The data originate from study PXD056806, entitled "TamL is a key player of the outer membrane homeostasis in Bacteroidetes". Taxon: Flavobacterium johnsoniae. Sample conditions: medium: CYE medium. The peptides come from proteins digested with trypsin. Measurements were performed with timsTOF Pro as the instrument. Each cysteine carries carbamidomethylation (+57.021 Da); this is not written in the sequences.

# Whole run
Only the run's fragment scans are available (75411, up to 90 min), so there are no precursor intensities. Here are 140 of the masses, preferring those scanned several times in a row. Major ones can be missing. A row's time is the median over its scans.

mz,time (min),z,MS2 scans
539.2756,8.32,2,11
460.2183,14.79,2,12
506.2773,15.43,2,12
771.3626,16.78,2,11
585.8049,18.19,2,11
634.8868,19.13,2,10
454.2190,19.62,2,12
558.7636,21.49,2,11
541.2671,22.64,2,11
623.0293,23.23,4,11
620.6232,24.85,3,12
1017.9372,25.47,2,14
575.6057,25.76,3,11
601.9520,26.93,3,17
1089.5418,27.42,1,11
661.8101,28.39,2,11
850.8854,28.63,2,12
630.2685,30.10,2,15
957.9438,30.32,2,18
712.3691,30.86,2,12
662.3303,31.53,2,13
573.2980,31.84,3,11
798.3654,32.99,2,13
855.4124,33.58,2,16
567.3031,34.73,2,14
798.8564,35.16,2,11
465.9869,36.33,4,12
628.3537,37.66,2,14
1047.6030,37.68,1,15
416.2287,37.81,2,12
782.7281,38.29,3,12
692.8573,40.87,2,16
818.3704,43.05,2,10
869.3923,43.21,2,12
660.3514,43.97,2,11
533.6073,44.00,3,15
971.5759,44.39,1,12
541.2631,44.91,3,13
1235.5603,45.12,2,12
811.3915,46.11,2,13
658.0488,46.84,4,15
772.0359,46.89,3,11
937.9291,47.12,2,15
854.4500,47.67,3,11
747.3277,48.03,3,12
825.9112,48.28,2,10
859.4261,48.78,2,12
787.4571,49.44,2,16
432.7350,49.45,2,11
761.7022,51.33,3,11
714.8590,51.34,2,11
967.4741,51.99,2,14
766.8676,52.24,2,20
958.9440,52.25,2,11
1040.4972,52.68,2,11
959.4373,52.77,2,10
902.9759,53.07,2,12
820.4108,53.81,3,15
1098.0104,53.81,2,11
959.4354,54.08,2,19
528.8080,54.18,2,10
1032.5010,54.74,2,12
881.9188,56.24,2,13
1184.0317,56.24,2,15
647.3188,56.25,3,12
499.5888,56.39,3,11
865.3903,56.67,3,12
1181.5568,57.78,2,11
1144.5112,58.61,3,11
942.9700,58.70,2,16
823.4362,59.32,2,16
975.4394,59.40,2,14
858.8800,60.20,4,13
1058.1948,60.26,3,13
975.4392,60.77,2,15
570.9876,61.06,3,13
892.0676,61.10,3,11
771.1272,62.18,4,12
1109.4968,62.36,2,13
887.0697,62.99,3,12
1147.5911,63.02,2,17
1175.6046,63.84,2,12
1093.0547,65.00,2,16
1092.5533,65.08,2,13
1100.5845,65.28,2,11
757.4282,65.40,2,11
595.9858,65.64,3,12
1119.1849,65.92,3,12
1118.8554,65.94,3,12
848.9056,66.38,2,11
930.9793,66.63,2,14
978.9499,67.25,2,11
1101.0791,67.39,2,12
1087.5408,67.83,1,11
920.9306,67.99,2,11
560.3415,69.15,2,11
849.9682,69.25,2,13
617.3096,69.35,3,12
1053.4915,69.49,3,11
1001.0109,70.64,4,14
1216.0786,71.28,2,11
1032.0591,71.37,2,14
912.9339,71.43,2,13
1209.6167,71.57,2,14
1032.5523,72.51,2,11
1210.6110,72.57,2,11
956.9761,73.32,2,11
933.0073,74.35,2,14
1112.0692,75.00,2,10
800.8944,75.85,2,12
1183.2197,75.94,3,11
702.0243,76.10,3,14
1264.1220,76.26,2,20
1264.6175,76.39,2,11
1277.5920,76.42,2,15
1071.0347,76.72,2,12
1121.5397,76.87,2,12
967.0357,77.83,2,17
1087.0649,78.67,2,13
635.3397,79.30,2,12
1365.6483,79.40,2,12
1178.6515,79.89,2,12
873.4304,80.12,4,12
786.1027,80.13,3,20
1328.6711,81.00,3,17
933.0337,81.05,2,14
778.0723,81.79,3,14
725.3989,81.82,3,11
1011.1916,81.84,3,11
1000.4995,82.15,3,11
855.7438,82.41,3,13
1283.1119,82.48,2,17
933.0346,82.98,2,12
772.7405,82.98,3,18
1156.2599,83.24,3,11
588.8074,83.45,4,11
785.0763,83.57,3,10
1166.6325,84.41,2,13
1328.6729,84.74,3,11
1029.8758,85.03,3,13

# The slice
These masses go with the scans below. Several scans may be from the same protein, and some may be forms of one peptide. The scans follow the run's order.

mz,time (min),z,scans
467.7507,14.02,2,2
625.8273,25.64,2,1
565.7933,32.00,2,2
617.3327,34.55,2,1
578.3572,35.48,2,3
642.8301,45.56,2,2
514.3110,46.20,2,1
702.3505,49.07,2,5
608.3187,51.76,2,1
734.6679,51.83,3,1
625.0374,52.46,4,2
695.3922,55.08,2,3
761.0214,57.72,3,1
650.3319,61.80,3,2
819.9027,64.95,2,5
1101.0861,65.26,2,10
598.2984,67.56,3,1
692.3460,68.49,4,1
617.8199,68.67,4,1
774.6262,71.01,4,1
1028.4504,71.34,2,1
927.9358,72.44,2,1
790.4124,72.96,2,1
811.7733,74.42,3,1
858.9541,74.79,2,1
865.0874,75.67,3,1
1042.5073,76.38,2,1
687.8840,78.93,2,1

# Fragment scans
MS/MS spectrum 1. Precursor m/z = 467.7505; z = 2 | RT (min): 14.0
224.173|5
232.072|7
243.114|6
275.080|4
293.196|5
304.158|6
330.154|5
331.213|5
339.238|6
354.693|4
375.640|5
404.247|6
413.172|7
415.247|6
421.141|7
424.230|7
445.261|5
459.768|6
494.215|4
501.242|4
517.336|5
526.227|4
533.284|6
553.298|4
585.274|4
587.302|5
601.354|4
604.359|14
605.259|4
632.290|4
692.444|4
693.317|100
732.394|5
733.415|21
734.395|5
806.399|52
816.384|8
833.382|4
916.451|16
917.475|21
Candidate sequences: {"KICAMGVR": "firm"}
Protein: Octanoyltransferase (lipB, A5FIL6)
Assigned peaks: b(2)-18 224.173, y(3) 331.213, y(5) 533.284, y(6) 693.317, y(7) 806.399

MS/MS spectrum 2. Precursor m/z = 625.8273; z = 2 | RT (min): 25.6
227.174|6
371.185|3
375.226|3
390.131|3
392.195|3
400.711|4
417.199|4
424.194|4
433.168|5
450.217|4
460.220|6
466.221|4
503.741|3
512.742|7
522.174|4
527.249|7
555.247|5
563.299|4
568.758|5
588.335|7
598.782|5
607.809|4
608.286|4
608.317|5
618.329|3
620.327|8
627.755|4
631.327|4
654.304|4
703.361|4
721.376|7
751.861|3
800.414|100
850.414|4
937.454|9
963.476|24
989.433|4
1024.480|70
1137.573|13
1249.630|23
Candidate sequences: {"LISSETGLSSEK": "firm"}
Protein: Replicative DNA helicase (SAMN05444388_10320, A0A1M7E2D5)
Assigned peaks: b(2) 227.174, y(8)-17^2 417.199, y(4) 450.217, y(9)-18^2 460.220, y(10)-18^2 503.741, y(10)^2 512.742, y(5) 563.299, y(6) 620.327, b(6) 631.327, y(7)-18 703.361, y(7) 721.376, y(8) 850.414, y(9) 937.454, y(10) 1024.480, y(11) 1137.573

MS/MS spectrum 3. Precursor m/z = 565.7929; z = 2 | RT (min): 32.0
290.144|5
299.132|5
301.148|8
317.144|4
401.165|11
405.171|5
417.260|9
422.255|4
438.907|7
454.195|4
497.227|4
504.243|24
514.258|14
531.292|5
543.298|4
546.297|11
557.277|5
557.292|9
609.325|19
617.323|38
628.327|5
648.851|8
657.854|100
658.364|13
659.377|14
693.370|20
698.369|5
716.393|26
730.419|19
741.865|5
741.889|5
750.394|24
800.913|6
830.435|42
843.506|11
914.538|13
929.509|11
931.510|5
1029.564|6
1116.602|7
Candidate sequences: {"NSVNVIVDDR": "firm"}
Protein: Candidate beta-glycosidase Glycoside hydrolase family 3 (Fjoh_3389, A5FEH0)
Assigned peaks: y(2) 290.144, b(3) 301.148, y(3) 405.171, b(5)-17 497.227, y(4) 504.243, b(5) 514.258, precursor-17^2 557.277, b(6)-18 609.325, y(5) 617.323, y(6)-18 698.369, y(6) 716.393, y(7) 830.435, y(8) 929.509

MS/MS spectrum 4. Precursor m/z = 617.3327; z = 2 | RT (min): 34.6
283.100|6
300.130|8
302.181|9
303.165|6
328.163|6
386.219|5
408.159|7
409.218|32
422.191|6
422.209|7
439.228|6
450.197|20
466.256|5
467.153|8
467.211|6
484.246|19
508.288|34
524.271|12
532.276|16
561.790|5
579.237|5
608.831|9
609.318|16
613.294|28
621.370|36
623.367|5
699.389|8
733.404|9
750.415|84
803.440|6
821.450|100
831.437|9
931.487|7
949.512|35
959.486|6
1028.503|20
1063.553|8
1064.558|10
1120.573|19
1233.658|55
Candidate sequences: {"IGNQAEIVYAR": "firm"}
Protein: Candidate beta-glycosidase Glycoside hydrolase family 3 (Fjoh_3389, A5FEH0)
Assigned peaks: int GNQ 300.130, y(3) 409.218, y(8)-18^2 466.256, b(5) 484.246, y(4) 508.288, y(9)^2 532.276, b(6) 613.294, y(5) 621.370, y(6) 750.415, y(7)-18 803.440, y(7) 821.450, y(8)-18 931.487, y(8) 949.512, y(9) 1063.553, y(9)+i 1064.558, y(10) 1120.573, precursor 1233.658

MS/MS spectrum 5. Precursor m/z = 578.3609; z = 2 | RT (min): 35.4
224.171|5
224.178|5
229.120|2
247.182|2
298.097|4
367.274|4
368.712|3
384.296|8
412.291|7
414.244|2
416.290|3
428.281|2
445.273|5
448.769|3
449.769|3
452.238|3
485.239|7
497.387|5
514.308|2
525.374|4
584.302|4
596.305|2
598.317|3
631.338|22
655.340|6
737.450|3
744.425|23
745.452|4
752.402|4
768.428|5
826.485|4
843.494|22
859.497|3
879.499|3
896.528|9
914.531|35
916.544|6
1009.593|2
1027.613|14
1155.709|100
Candidate sequences: {"KIAVIGENAIK": "firm"}
Protein: Candidate beta-glycosidase Glycoside hydrolase family 3 (Fjoh_3389, A5FEH0)
Assigned peaks: b(2)-18 224.178, a(4) 384.296, b(4) 412.291, y(4) 445.273, b(9)^2 448.769, y(10)^2 514.308, b(5) 525.374, y(6) 631.338, y(7) 744.425, y(8) 843.494, b(9)-17 879.499, b(9) 896.528, y(9) 914.531, b(10) 1009.593, y(10) 1027.613, precursor 1155.709

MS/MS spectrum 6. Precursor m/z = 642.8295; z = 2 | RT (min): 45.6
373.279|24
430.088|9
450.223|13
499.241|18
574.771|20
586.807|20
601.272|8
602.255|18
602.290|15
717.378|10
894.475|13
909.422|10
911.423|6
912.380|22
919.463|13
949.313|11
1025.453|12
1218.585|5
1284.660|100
Candidate sequences: {"SRQDDFYIIK": "good"}
Protein: ABC transporter related (Fjoh_4996, A5F9X7)
Assigned peaks: y(3) 373.279, b(5) 602.255, b(7) 912.380, b(8) 1025.453, precursor 1284.660

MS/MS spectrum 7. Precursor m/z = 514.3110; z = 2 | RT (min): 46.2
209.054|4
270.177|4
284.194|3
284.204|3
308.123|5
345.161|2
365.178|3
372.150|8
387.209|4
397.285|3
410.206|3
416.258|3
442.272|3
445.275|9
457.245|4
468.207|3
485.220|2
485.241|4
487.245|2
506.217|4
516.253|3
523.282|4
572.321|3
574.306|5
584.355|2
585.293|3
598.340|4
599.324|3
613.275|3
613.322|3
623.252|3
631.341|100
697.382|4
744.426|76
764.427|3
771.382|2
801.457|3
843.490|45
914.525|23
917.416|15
Against scan 5, this peptide measures about 128.10 Da lighter. The peaks in common include scan 5's y(4), y(6), y(7), y(8) and y(9). Moved by the same mass: that scan's b(4) to 284.194 (b(3) here).
Candidate sequences: {"IAVIGENAIK": "firm"}
Protein: Candidate beta-glycosidase Glycoside hydrolase family 3 (Fjoh_3389, A5FEH0)
Assigned peaks: b(3) 284.194, int GENA 372.150, b(4) 397.285, y(4) 445.275, y(6)-18 613.322, y(6) 631.341, b(7) 697.382, y(7) 744.426, y(8) 843.490, y(9) 914.525

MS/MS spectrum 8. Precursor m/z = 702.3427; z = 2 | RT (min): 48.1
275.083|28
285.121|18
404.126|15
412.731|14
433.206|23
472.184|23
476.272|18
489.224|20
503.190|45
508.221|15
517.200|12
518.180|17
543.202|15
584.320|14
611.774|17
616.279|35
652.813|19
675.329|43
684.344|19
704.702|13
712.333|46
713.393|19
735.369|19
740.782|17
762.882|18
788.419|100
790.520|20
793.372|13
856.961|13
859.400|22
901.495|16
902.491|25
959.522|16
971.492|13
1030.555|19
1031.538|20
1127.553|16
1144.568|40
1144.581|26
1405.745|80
Candidate sequences: {"VCNEIIELDNGK": "firm"}
Protein: ABC transporter related (Fjoh_4996, A5F9X7)
Assigned peaks: int CN 275.083, int CNE 404.126, y(4) 433.206, b(4) 503.190, b(5) 616.279, y(11)^2 652.813, y(6) 675.329, b(6)-17 712.333, y(7) 788.419, y(8) 901.495, b(8) 971.492, y(9) 1030.555, y(10)-17 1127.553, y(10) 1144.581

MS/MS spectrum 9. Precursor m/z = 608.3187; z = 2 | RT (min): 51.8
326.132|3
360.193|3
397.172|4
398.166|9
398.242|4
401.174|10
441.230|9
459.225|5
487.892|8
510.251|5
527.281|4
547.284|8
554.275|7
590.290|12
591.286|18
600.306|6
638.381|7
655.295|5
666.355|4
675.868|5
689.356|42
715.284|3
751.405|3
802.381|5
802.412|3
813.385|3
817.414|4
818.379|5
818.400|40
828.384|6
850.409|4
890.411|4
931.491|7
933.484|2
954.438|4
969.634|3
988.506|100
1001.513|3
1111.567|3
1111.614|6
Candidate sequences: {"LAVNEIAPNM[+15.9949]K": "tentative"}
Protein: Carbamoyltransferase (Fjoh_3910, A5FCZ2), if the peptide is right
Assigned peaks: b(4) 398.242, b(5)-17 510.251, b(5) 527.281, y(6) 689.356, y(7) 818.400

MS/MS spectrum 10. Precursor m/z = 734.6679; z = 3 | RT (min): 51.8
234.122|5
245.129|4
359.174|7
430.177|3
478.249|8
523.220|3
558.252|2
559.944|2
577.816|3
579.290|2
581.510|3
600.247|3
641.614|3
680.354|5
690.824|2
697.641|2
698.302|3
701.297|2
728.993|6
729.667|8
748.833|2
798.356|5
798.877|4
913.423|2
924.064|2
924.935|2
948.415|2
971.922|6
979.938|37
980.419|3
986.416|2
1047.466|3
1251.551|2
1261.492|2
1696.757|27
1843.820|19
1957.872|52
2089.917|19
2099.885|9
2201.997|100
Candidate sequences: {"IMNFTTDKPDEDDYQIEK": "good"}
Protein: Probable peptidoglycan glycosyltransferase FtsW (BKM63_10010, A0A1J7BTP9)
Assigned peaks: b(2) 245.129, b(3) 359.174, y(5) 680.354, precursor-17^3 728.993, y(13)^2 798.356, y(15)-18^2 913.423, y(10) 1251.551, y(14) 1696.757, y(15) 1843.820, y(16) 1957.872, precursor 2201.997

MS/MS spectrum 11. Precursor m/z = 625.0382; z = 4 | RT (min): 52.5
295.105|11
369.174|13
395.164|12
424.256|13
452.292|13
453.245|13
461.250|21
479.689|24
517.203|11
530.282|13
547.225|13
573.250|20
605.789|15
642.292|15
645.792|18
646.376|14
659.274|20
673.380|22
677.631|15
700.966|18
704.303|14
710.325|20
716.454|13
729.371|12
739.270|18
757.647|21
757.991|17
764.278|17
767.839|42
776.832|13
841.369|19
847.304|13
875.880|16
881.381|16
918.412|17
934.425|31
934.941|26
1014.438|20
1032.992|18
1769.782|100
Candidate sequences: {"LLGDACVSFDEHCAQGIEPNHK": "good"}
Protein: Fumarate hydratase class II (fumC, A5FAJ1)
Assigned peaks: y(11)^2 645.792, y(12)^2 710.325, b(7) 729.371, y(20)^3 757.647, y(13)^2 767.839, y(14)^2 841.369, y(15)-18^2 875.880, y(16)^2 934.425, y(17)^2 1014.438

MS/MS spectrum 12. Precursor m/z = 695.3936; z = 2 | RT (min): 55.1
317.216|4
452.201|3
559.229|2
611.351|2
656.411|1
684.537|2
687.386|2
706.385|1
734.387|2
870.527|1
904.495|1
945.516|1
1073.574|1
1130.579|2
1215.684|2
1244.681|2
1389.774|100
Candidate sequences: {"ARYEITPLEGLK": "good"}
Protein: Candidate beta-glycosidase Glycoside hydrolase family 3 (Fjoh_3389, A5FEH0)
Assigned peaks: y(3) 317.216, y(6) 656.411, a(6) 706.385, b(6) 734.387, y(8) 870.527, b(9) 1073.574, b(10) 1130.579, precursor 1389.774

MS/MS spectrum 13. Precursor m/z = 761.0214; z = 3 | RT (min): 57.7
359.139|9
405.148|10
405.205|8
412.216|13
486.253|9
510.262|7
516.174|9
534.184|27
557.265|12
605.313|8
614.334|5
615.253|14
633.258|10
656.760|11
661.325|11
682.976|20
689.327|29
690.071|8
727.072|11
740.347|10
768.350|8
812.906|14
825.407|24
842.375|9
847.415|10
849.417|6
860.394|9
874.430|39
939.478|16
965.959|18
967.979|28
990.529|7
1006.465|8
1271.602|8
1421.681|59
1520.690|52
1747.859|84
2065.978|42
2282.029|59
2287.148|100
Candidate sequences: {"DTMGEVQVPADKYWGAQTER": "good"}
Protein: Fumarate hydratase class II (fumC, A5FAJ1)
Assigned peaks: b(4) 405.148, y(3) 405.205, int PADK 412.216, b(5)-18 516.174, b(5) 534.184, b(6)-18 615.253, b(6) 633.258, y(6) 661.325, b(8)-18 842.375, y(7) 847.415, b(8) 860.394, y(15)^2 874.430, b(12) 1271.602, y(12) 1421.681, y(15) 1747.859

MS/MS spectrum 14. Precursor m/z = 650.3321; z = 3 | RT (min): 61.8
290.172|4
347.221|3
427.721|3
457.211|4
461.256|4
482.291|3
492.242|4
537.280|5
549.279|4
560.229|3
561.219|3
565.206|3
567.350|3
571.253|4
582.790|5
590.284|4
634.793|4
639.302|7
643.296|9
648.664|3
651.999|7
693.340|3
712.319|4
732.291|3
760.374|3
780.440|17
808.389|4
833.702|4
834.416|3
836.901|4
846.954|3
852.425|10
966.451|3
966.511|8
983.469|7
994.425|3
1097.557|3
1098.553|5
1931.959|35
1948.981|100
Candidate sequences: {"RLGIPENWMTDGPHGIR": "good"}
Protein: Candidate beta-glycosidase Glycoside hydrolase family 3 (Fjoh_3389, A5FEH0)
Assigned peaks: y(5)^2 290.172, y(4) 482.291, y(9)^2 492.242, b(9)^2 549.279, b(7) 780.440, y(8)-18 834.416, y(8) 852.425, y(9)-17 966.451, b(8) 966.511, y(9) 983.469, b(9) 1097.557, precursor 1948.981

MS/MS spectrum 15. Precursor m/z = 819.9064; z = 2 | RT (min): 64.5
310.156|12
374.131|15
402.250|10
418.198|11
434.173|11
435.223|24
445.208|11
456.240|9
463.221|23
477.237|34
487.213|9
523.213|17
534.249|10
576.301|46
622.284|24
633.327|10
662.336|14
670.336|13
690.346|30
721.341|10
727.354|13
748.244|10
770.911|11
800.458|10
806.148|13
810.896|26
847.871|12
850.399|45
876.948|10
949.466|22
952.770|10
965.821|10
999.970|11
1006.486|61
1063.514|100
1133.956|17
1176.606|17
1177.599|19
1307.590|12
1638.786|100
Candidate sequences: {"VSEFLGGVEVVECSK": "firm"}
Protein: Ribose-phosphate pyrophosphokinase (SAMN05444388_10957, A0A1M5RYJ3)
Assigned peaks: a(4) 435.223, b(4)-18 445.208, b(4) 463.221, int SEFL 477.237, y(4) 523.213, b(5) 576.301, y(5) 622.284, b(6) 633.327, y(12)^2 662.336, b(7) 690.346, y(6) 721.341, precursor-18^2 810.896, y(7) 850.399, y(8) 949.466, y(9) 1006.486, y(10) 1063.514, y(11) 1176.606

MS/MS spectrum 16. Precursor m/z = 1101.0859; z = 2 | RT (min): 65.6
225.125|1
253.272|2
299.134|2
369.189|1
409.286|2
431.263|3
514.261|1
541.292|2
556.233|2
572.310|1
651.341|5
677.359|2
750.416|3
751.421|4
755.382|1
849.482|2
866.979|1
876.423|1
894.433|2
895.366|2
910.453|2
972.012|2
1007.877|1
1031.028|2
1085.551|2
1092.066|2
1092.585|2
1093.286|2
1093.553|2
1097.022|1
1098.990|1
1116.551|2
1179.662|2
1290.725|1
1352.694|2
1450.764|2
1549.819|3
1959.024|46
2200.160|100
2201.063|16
Candidate sequences: no reliable match
Part of the spectrum fits: LQPESQNLNEVVVVGYGVQK [z=2] - y(4) 431.263, y(6) 651.341, y(7) 750.416, y(8) 849.482, b(14) 1549.819, y(18) 1959.024

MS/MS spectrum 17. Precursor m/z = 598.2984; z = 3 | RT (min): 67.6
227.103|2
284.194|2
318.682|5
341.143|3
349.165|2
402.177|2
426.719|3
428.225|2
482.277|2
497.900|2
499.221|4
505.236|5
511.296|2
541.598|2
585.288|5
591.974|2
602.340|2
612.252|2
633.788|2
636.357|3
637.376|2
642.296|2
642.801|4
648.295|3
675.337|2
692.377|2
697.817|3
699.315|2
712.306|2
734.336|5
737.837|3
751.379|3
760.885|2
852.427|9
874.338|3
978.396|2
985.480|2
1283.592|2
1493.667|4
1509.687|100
Candidate sequences: {"LGIPENWMTDGPHGIR": "good"}
Protein: Candidate beta-glycosidase Glycoside hydrolase family 3 (Fjoh_3389, A5FEH0)
Assigned peaks: int PE 227.103, b(3) 284.194, y(6)^2 318.682, int PEN 341.143, y(8)^2 426.719, y(4) 482.277, y(14)^3 541.598, y(10)^2 585.288, y(11)-17^2 633.788, y(6) 636.357, y(11)^2 642.296, y(12)-18^2 697.817, y(7) 751.379, y(8) 852.427, y(11) 1283.592, y(13) 1509.687

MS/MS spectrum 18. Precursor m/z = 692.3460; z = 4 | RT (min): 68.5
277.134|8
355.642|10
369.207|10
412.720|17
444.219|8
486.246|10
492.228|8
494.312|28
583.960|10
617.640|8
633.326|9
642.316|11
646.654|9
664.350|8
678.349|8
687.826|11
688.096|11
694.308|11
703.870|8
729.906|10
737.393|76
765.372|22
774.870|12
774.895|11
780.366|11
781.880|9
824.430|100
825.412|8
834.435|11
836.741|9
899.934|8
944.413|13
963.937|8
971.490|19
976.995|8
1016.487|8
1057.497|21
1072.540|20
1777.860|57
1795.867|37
Candidate sequences: {"APFQNQEEIKFQSFTFSGGEPHIK": "good"}
Protein: Ribose-phosphate pyrophosphokinase (SAMN05444388_10957, A0A1M5RYJ3)
Assigned peaks: y(7)^2 369.207, y(8)^2 412.720, b(4) 444.219, y(9)^2 486.246, y(4) 494.312, precursor-17^4 688.096, y(7) 737.393, b(13)-18^2 765.372, y(8) 824.430, b(8) 944.413, y(9) 971.490, b(9) 1057.497, y(10) 1072.540, b(15)-18 1777.860, b(15) 1795.867

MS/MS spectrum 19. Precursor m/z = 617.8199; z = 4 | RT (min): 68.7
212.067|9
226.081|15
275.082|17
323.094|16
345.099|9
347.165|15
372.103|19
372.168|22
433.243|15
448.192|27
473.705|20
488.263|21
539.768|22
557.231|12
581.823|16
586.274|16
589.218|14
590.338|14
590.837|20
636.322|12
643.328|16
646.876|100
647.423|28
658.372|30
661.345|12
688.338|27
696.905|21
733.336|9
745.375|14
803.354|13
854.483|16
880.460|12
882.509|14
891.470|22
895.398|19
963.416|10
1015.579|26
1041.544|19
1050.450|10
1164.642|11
Candidate sequences: {"AFQNNIDCNVIALNFHHTLVK": "good"}
Protein: Carbamoyltransferase (Fjoh_3910, A5FCZ2)
Assigned peaks: b(3) 347.165, y(10)-17^2 581.823, y(10)^2 590.338, y(10)^2+i 590.837, y(11)^2 646.876, b(6) 688.338, b(7) 803.354, b(8) 963.416

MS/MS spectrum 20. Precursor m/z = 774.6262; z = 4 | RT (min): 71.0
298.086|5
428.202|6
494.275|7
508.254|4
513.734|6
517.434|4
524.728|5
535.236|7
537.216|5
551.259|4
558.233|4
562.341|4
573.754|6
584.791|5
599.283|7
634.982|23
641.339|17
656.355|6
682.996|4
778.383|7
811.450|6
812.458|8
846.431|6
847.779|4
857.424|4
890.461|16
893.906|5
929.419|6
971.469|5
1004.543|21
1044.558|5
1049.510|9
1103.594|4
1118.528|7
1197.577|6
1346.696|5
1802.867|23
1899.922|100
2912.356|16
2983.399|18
Candidate sequences: {"LADNGAHALGEFPGGDEVKYNEGIFVGYR": "tentative"}
Protein: Candidate beta-glycosidase Glycoside hydrolase family 3 (Fjoh_3389, A5FEH0), if the peptide is right
Assigned peaks: y(4) 494.275, y(5) 641.339, y(18)^3 682.996, y(7) 811.450, b(11) 1049.510, y(16) 1802.867, y(17) 1899.922

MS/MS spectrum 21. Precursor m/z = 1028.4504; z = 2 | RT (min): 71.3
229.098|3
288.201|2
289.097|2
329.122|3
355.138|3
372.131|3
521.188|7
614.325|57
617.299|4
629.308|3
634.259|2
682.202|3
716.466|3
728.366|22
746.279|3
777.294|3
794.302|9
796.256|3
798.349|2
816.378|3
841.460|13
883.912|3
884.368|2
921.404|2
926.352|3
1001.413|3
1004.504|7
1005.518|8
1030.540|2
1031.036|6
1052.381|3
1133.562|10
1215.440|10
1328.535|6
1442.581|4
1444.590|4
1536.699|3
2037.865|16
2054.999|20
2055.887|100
Candidate sequences: {"MCQTCLEEYLNPNDIR": "firm"}
Protein: Carbamoyltransferase (Fjoh_3910, A5FCZ2)
Assigned peaks: y(2) 288.201, int CQ 289.097, b(4) 521.188, y(5) 614.325, y(6) 728.366, b(6) 794.302, y(7) 841.460, y(8) 1004.504, b(8) 1052.381, y(9) 1133.562, b(9) 1215.440, b(10) 1328.535, b(11) 1442.581, precursor 2055.887

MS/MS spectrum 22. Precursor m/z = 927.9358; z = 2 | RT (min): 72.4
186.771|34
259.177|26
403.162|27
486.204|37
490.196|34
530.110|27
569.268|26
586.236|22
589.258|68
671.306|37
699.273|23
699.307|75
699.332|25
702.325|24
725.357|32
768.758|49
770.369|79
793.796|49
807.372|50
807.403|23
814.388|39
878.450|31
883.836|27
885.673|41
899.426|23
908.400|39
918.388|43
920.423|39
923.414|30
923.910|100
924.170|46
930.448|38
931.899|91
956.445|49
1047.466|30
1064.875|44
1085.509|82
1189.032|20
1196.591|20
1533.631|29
Candidate sequences: {"AAVQEGDVWSIMGSYNK": "good"}
Protein: Candidate beta-glycosidase Glycoside hydrolase family 3 (Fjoh_3389, A5FEH0)
Assigned peaks: b(7) 671.306, y(6) 699.307, b(8) 770.369, y(14)^2 807.372, y(8) 899.426, b(9) 956.445, y(9) 1085.509

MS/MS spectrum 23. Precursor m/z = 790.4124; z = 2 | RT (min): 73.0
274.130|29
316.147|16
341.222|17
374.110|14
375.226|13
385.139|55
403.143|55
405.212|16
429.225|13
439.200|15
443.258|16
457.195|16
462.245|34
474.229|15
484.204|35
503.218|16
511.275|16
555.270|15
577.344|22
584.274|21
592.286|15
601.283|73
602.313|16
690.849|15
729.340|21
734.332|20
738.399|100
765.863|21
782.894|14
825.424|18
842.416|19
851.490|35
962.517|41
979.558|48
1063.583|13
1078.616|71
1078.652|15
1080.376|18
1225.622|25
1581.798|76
Candidate sequences: {"EGSEVVQLYISDLK": "good"}
Protein: Candidate beta-glycosidase Glycoside hydrolase family 3 (Fjoh_3389, A5FEH0)
Assigned peaks: y(3) 375.226, b(4)-18 385.139, b(4) 403.143, int QLY 405.212, b(5)-18 484.204, b(6) 601.283, b(7) 729.340, y(6) 738.399, b(8) 842.416, y(7) 851.490, y(8)-17 962.517, y(8) 979.558, y(9) 1078.616

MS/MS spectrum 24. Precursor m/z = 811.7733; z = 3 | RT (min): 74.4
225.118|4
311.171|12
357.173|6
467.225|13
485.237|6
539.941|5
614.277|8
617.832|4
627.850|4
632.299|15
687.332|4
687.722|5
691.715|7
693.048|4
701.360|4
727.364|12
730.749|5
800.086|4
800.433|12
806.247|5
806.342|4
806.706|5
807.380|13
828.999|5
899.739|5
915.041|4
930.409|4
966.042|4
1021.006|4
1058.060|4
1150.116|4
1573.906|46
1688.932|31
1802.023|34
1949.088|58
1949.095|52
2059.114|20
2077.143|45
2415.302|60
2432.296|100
Candidate sequences: {"ENLQFIDPLLHGIKPIENNTK": "good"}
Protein: PrgI family protein (SAMN05444388_11241, A0A1M5TU18)
Assigned peaks: b(3) 357.173, b(4)-18 467.225, b(4) 485.237, b(5) 632.299, y(18)^3 693.048, y(19)^3 730.749, y(17)-18^2 966.042, y(14) 1573.906, y(15) 1688.932, y(16) 1802.023, y(17) 1949.088, y(18)-18 2059.114, y(18) 2077.143

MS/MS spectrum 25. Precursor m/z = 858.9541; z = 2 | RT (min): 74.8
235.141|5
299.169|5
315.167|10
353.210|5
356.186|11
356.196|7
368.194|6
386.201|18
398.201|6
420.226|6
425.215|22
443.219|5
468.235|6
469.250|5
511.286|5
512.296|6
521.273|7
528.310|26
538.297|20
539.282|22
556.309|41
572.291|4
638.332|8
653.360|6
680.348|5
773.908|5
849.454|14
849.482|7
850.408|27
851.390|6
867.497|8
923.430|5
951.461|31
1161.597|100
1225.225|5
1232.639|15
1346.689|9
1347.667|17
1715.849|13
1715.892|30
Candidate sequences: {"GISINAPLTPDFAICK": "firm"}
Protein: Carbamoyltransferase (Fjoh_3910, A5FCZ2)
Assigned peaks: int SIN 315.167, int SINA 386.201, y(3) 420.226, b(6)-18 538.297, b(6)-17 539.282, b(6) 556.309, y(10)-18^2 572.291, y(5) 638.332, b(7) 653.360, y(14)^2 773.908, b(9)-18 849.482, y(7) 850.408, b(9) 867.497, y(8) 951.461, y(10) 1161.597, y(11) 1232.639, y(12) 1346.689

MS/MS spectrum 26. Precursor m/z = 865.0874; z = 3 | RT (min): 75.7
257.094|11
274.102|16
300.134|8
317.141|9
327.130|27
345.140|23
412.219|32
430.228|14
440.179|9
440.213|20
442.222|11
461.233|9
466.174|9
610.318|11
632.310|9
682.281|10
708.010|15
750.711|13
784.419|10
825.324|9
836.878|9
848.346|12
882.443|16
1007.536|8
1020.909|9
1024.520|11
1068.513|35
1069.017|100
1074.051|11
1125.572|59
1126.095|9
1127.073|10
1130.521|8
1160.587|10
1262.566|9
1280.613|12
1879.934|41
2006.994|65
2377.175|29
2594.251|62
Candidate sequences: {"ESGAIEQDADIVSFIYRPEYYK": "good"}
Protein: Replicative DNA helicase (SAMN05444388_10320, A0A1M7E2D5)
Assigned peaks: b(3) 274.102, b(4)-18 327.130, b(4) 345.140, b(5)-18 440.213, y(14)^2 882.443, y(17)^2 1068.513, y(19)^2 1160.587, y(16) 2006.994, y(20) 2377.175

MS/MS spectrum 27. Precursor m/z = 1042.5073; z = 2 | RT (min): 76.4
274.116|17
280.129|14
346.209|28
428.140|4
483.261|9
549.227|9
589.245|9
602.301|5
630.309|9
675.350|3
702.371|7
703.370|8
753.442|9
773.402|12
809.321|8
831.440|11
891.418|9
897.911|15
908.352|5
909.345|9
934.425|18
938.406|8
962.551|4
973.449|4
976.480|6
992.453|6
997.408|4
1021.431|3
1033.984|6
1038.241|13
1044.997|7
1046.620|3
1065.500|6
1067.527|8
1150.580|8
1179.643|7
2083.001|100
Candidate sequences: {"GNISFEGQTGMFLENLAQK": "tentative"}
Protein: Carbamoyltransferase (Fjoh_3910, A5FCZ2), if the peptide is right
Assigned peaks: y(3) 346.209, y(6) 702.371, y(16)-18^2 891.418, b(9) 934.425, b(10)-18 973.449, precursor-17^2 1033.984, y(10) 1150.580

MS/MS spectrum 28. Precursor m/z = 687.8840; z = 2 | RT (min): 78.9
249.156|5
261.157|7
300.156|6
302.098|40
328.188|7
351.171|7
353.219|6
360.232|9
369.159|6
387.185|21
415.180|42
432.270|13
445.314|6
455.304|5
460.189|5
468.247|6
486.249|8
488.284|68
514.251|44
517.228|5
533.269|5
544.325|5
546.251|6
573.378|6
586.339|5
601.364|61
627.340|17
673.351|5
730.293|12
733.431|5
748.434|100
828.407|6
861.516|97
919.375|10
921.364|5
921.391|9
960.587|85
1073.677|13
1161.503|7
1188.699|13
Candidate sequences: {"DADIVLFIGGLNK": "firm"}
Protein: Candidate beta-glycosidase Glycoside hydrolase family 3 (Fjoh_3389, A5FEH0)
Assigned peaks: y(2) 261.157, int ADI 300.156, b(3) 302.098, int DIV 328.188, a(4) 387.185, b(4) 415.180, y(5) 488.284, b(5) 514.251, y(11)-17^2 586.339, y(6) 601.364, b(6) 627.340, y(7) 748.434, y(8) 861.516, y(9) 960.587, y(10) 1073.677, y(11) 1188.699

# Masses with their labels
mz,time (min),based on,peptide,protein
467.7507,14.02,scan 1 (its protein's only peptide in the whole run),KICAMGVR,lipB (rests on one peptide)
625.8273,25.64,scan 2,LISSETGLSSEK,Replicative DNA helicase (A0A1M7E2D5)
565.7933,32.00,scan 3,NSVNVIVDDR,Candidate beta-glycosidase Glycoside hydrolase family 3 (A5FEH0)
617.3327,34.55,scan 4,IGNQAEIVYAR,Candidate beta-glycosidase Glycoside hydrolase family 3 (A5FEH0)
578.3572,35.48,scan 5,KIAVIGENAIK,Candidate beta-glycosidase Glycoside hydrolase family 3 (A5FEH0)
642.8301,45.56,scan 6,SRQDDFYIIK,ABC transporter related (A5F9X7)
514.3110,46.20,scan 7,IAVIGENAIK,Candidate beta-glycosidase Glycoside hydrolase family 3 (A5FEH0)
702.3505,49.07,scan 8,VCNEIIELDNGK,ABC transporter related (A5F9X7)
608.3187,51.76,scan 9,LAVNEIAPNM[+15.9949]K (uncertain),"Carbamoyltransferase (A5FCZ2), if the peptide is right"
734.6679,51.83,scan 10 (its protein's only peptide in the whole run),IMNFTTDKPDEDDYQIEK,Probable peptidoglycan glycosyltransferase FtsW (A0A1J7BTP9) (rests on one peptide)
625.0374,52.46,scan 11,LLGDACVSFDEHCAQGIEPNHK,fumC
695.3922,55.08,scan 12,ARYEITPLEGLK,Candidate beta-glycosidase Glycoside hydrolase family 3 (A5FEH0)
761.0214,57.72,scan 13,DTMGEVQVPADKYWGAQTER,fumC
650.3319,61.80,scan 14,RLGIPENWMTDGPHGIR,Candidate beta-glycosidase Glycoside hydrolase family 3 (A5FEH0)
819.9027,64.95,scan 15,VSEFLGGVEVVECSK,Ribose-phosphate pyrophosphokinase (A0A1M5RYJ3)
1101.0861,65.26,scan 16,unknown,-
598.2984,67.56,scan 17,LGIPENWMTDGPHGIR,Candidate beta-glycosidase Glycoside hydrolase family 3 (A5FEH0)
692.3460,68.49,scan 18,APFQNQEEIKFQSFTFSGGEPHIK,Ribose-phosphate pyrophosphokinase (A0A1M5RYJ3)
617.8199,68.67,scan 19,AFQNNIDCNVIALNFHHTLVK,Carbamoyltransferase (A5FCZ2)
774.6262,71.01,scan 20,LADNGAHALGEFPGGDEVKYNEGIFVGYR (uncertain),"Candidate beta-glycosidase Glycoside hydrolase family 3 (A5FEH0), if the peptide is right"
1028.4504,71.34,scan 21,MCQTCLEEYLNPNDIR,Carbamoyltransferase (A5FCZ2)
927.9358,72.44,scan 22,AAVQEGDVWSIMGSYNK,Candidate beta-glycosidase Glycoside hydrolase family 3 (A5FEH0)
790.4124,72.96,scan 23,EGSEVVQLYISDLK,Candidate beta-glycosidase Glycoside hydrolase family 3 (A5FEH0)
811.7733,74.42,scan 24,ENLQFIDPLLHGIKPIENNTK,PrgI family protein (A0A1M5TU18)
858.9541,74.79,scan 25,GISINAPLTPDFAICK,Carbamoyltransferase (A5FCZ2)
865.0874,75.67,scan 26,ESGAIEQDADIVSFIYRPEYYK,Replicative DNA helicase (A0A1M7E2D5)
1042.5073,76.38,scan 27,GNISFEGQTGMFLENLAQK (uncertain),"Carbamoyltransferase (A5FCZ2), if the peptide is right"
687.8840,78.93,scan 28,DADIVLFIGGLNK,Candidate beta-glycosidase Glycoside hydrolase family 3 (A5FEH0)

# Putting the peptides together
- Scans 2 and 26: 2 peptides of Replicative DNA helicase (SAMN05444388_10320, A0A1M7E2D5). These scans cover residues 266-277 and 400-421 of its 514 residues.
- Scans 3, 4, 5, 7, 12, 14, 17, 22, 23 and 28: 10 peptides of Candidate beta-glycosidase Glycoside hydrolase family 3 (Fjoh_3389, A5FEH0). These scans cover residues 68-84, 199-208, 220-236, 384-394, 407-418, 421-431, 469-481 and 653-666 of its 738 residues. Scan 20 may belong here too.
- Scans 6 and 8: 2 peptides of ABC transporter related (Fjoh_4996, A5F9X7). These scans cover residues 214-225 and 278-287 of its 620 residues.
- Scans 11 and 13: 2 peptides of Fumarate hydratase class II (fumC, A5FAJ1). These scans cover residues 8-27 and 376-397 of its 461 residues.
- Scans 15 and 18: 2 peptides of Ribose-phosphate pyrophosphokinase (SAMN05444388_10957, A0A1M5RYJ3). These scans cover residues 10-33 and 166-180 of its 275 residues.
- Scans 19, 21 and 25: 3 peptides of Carbamoyltransferase (Fjoh_3910, A5FCZ2). These scans cover residues 95-110, 158-173 and 670-690 of its 756 residues. Scans 9 and 27 may belong here too.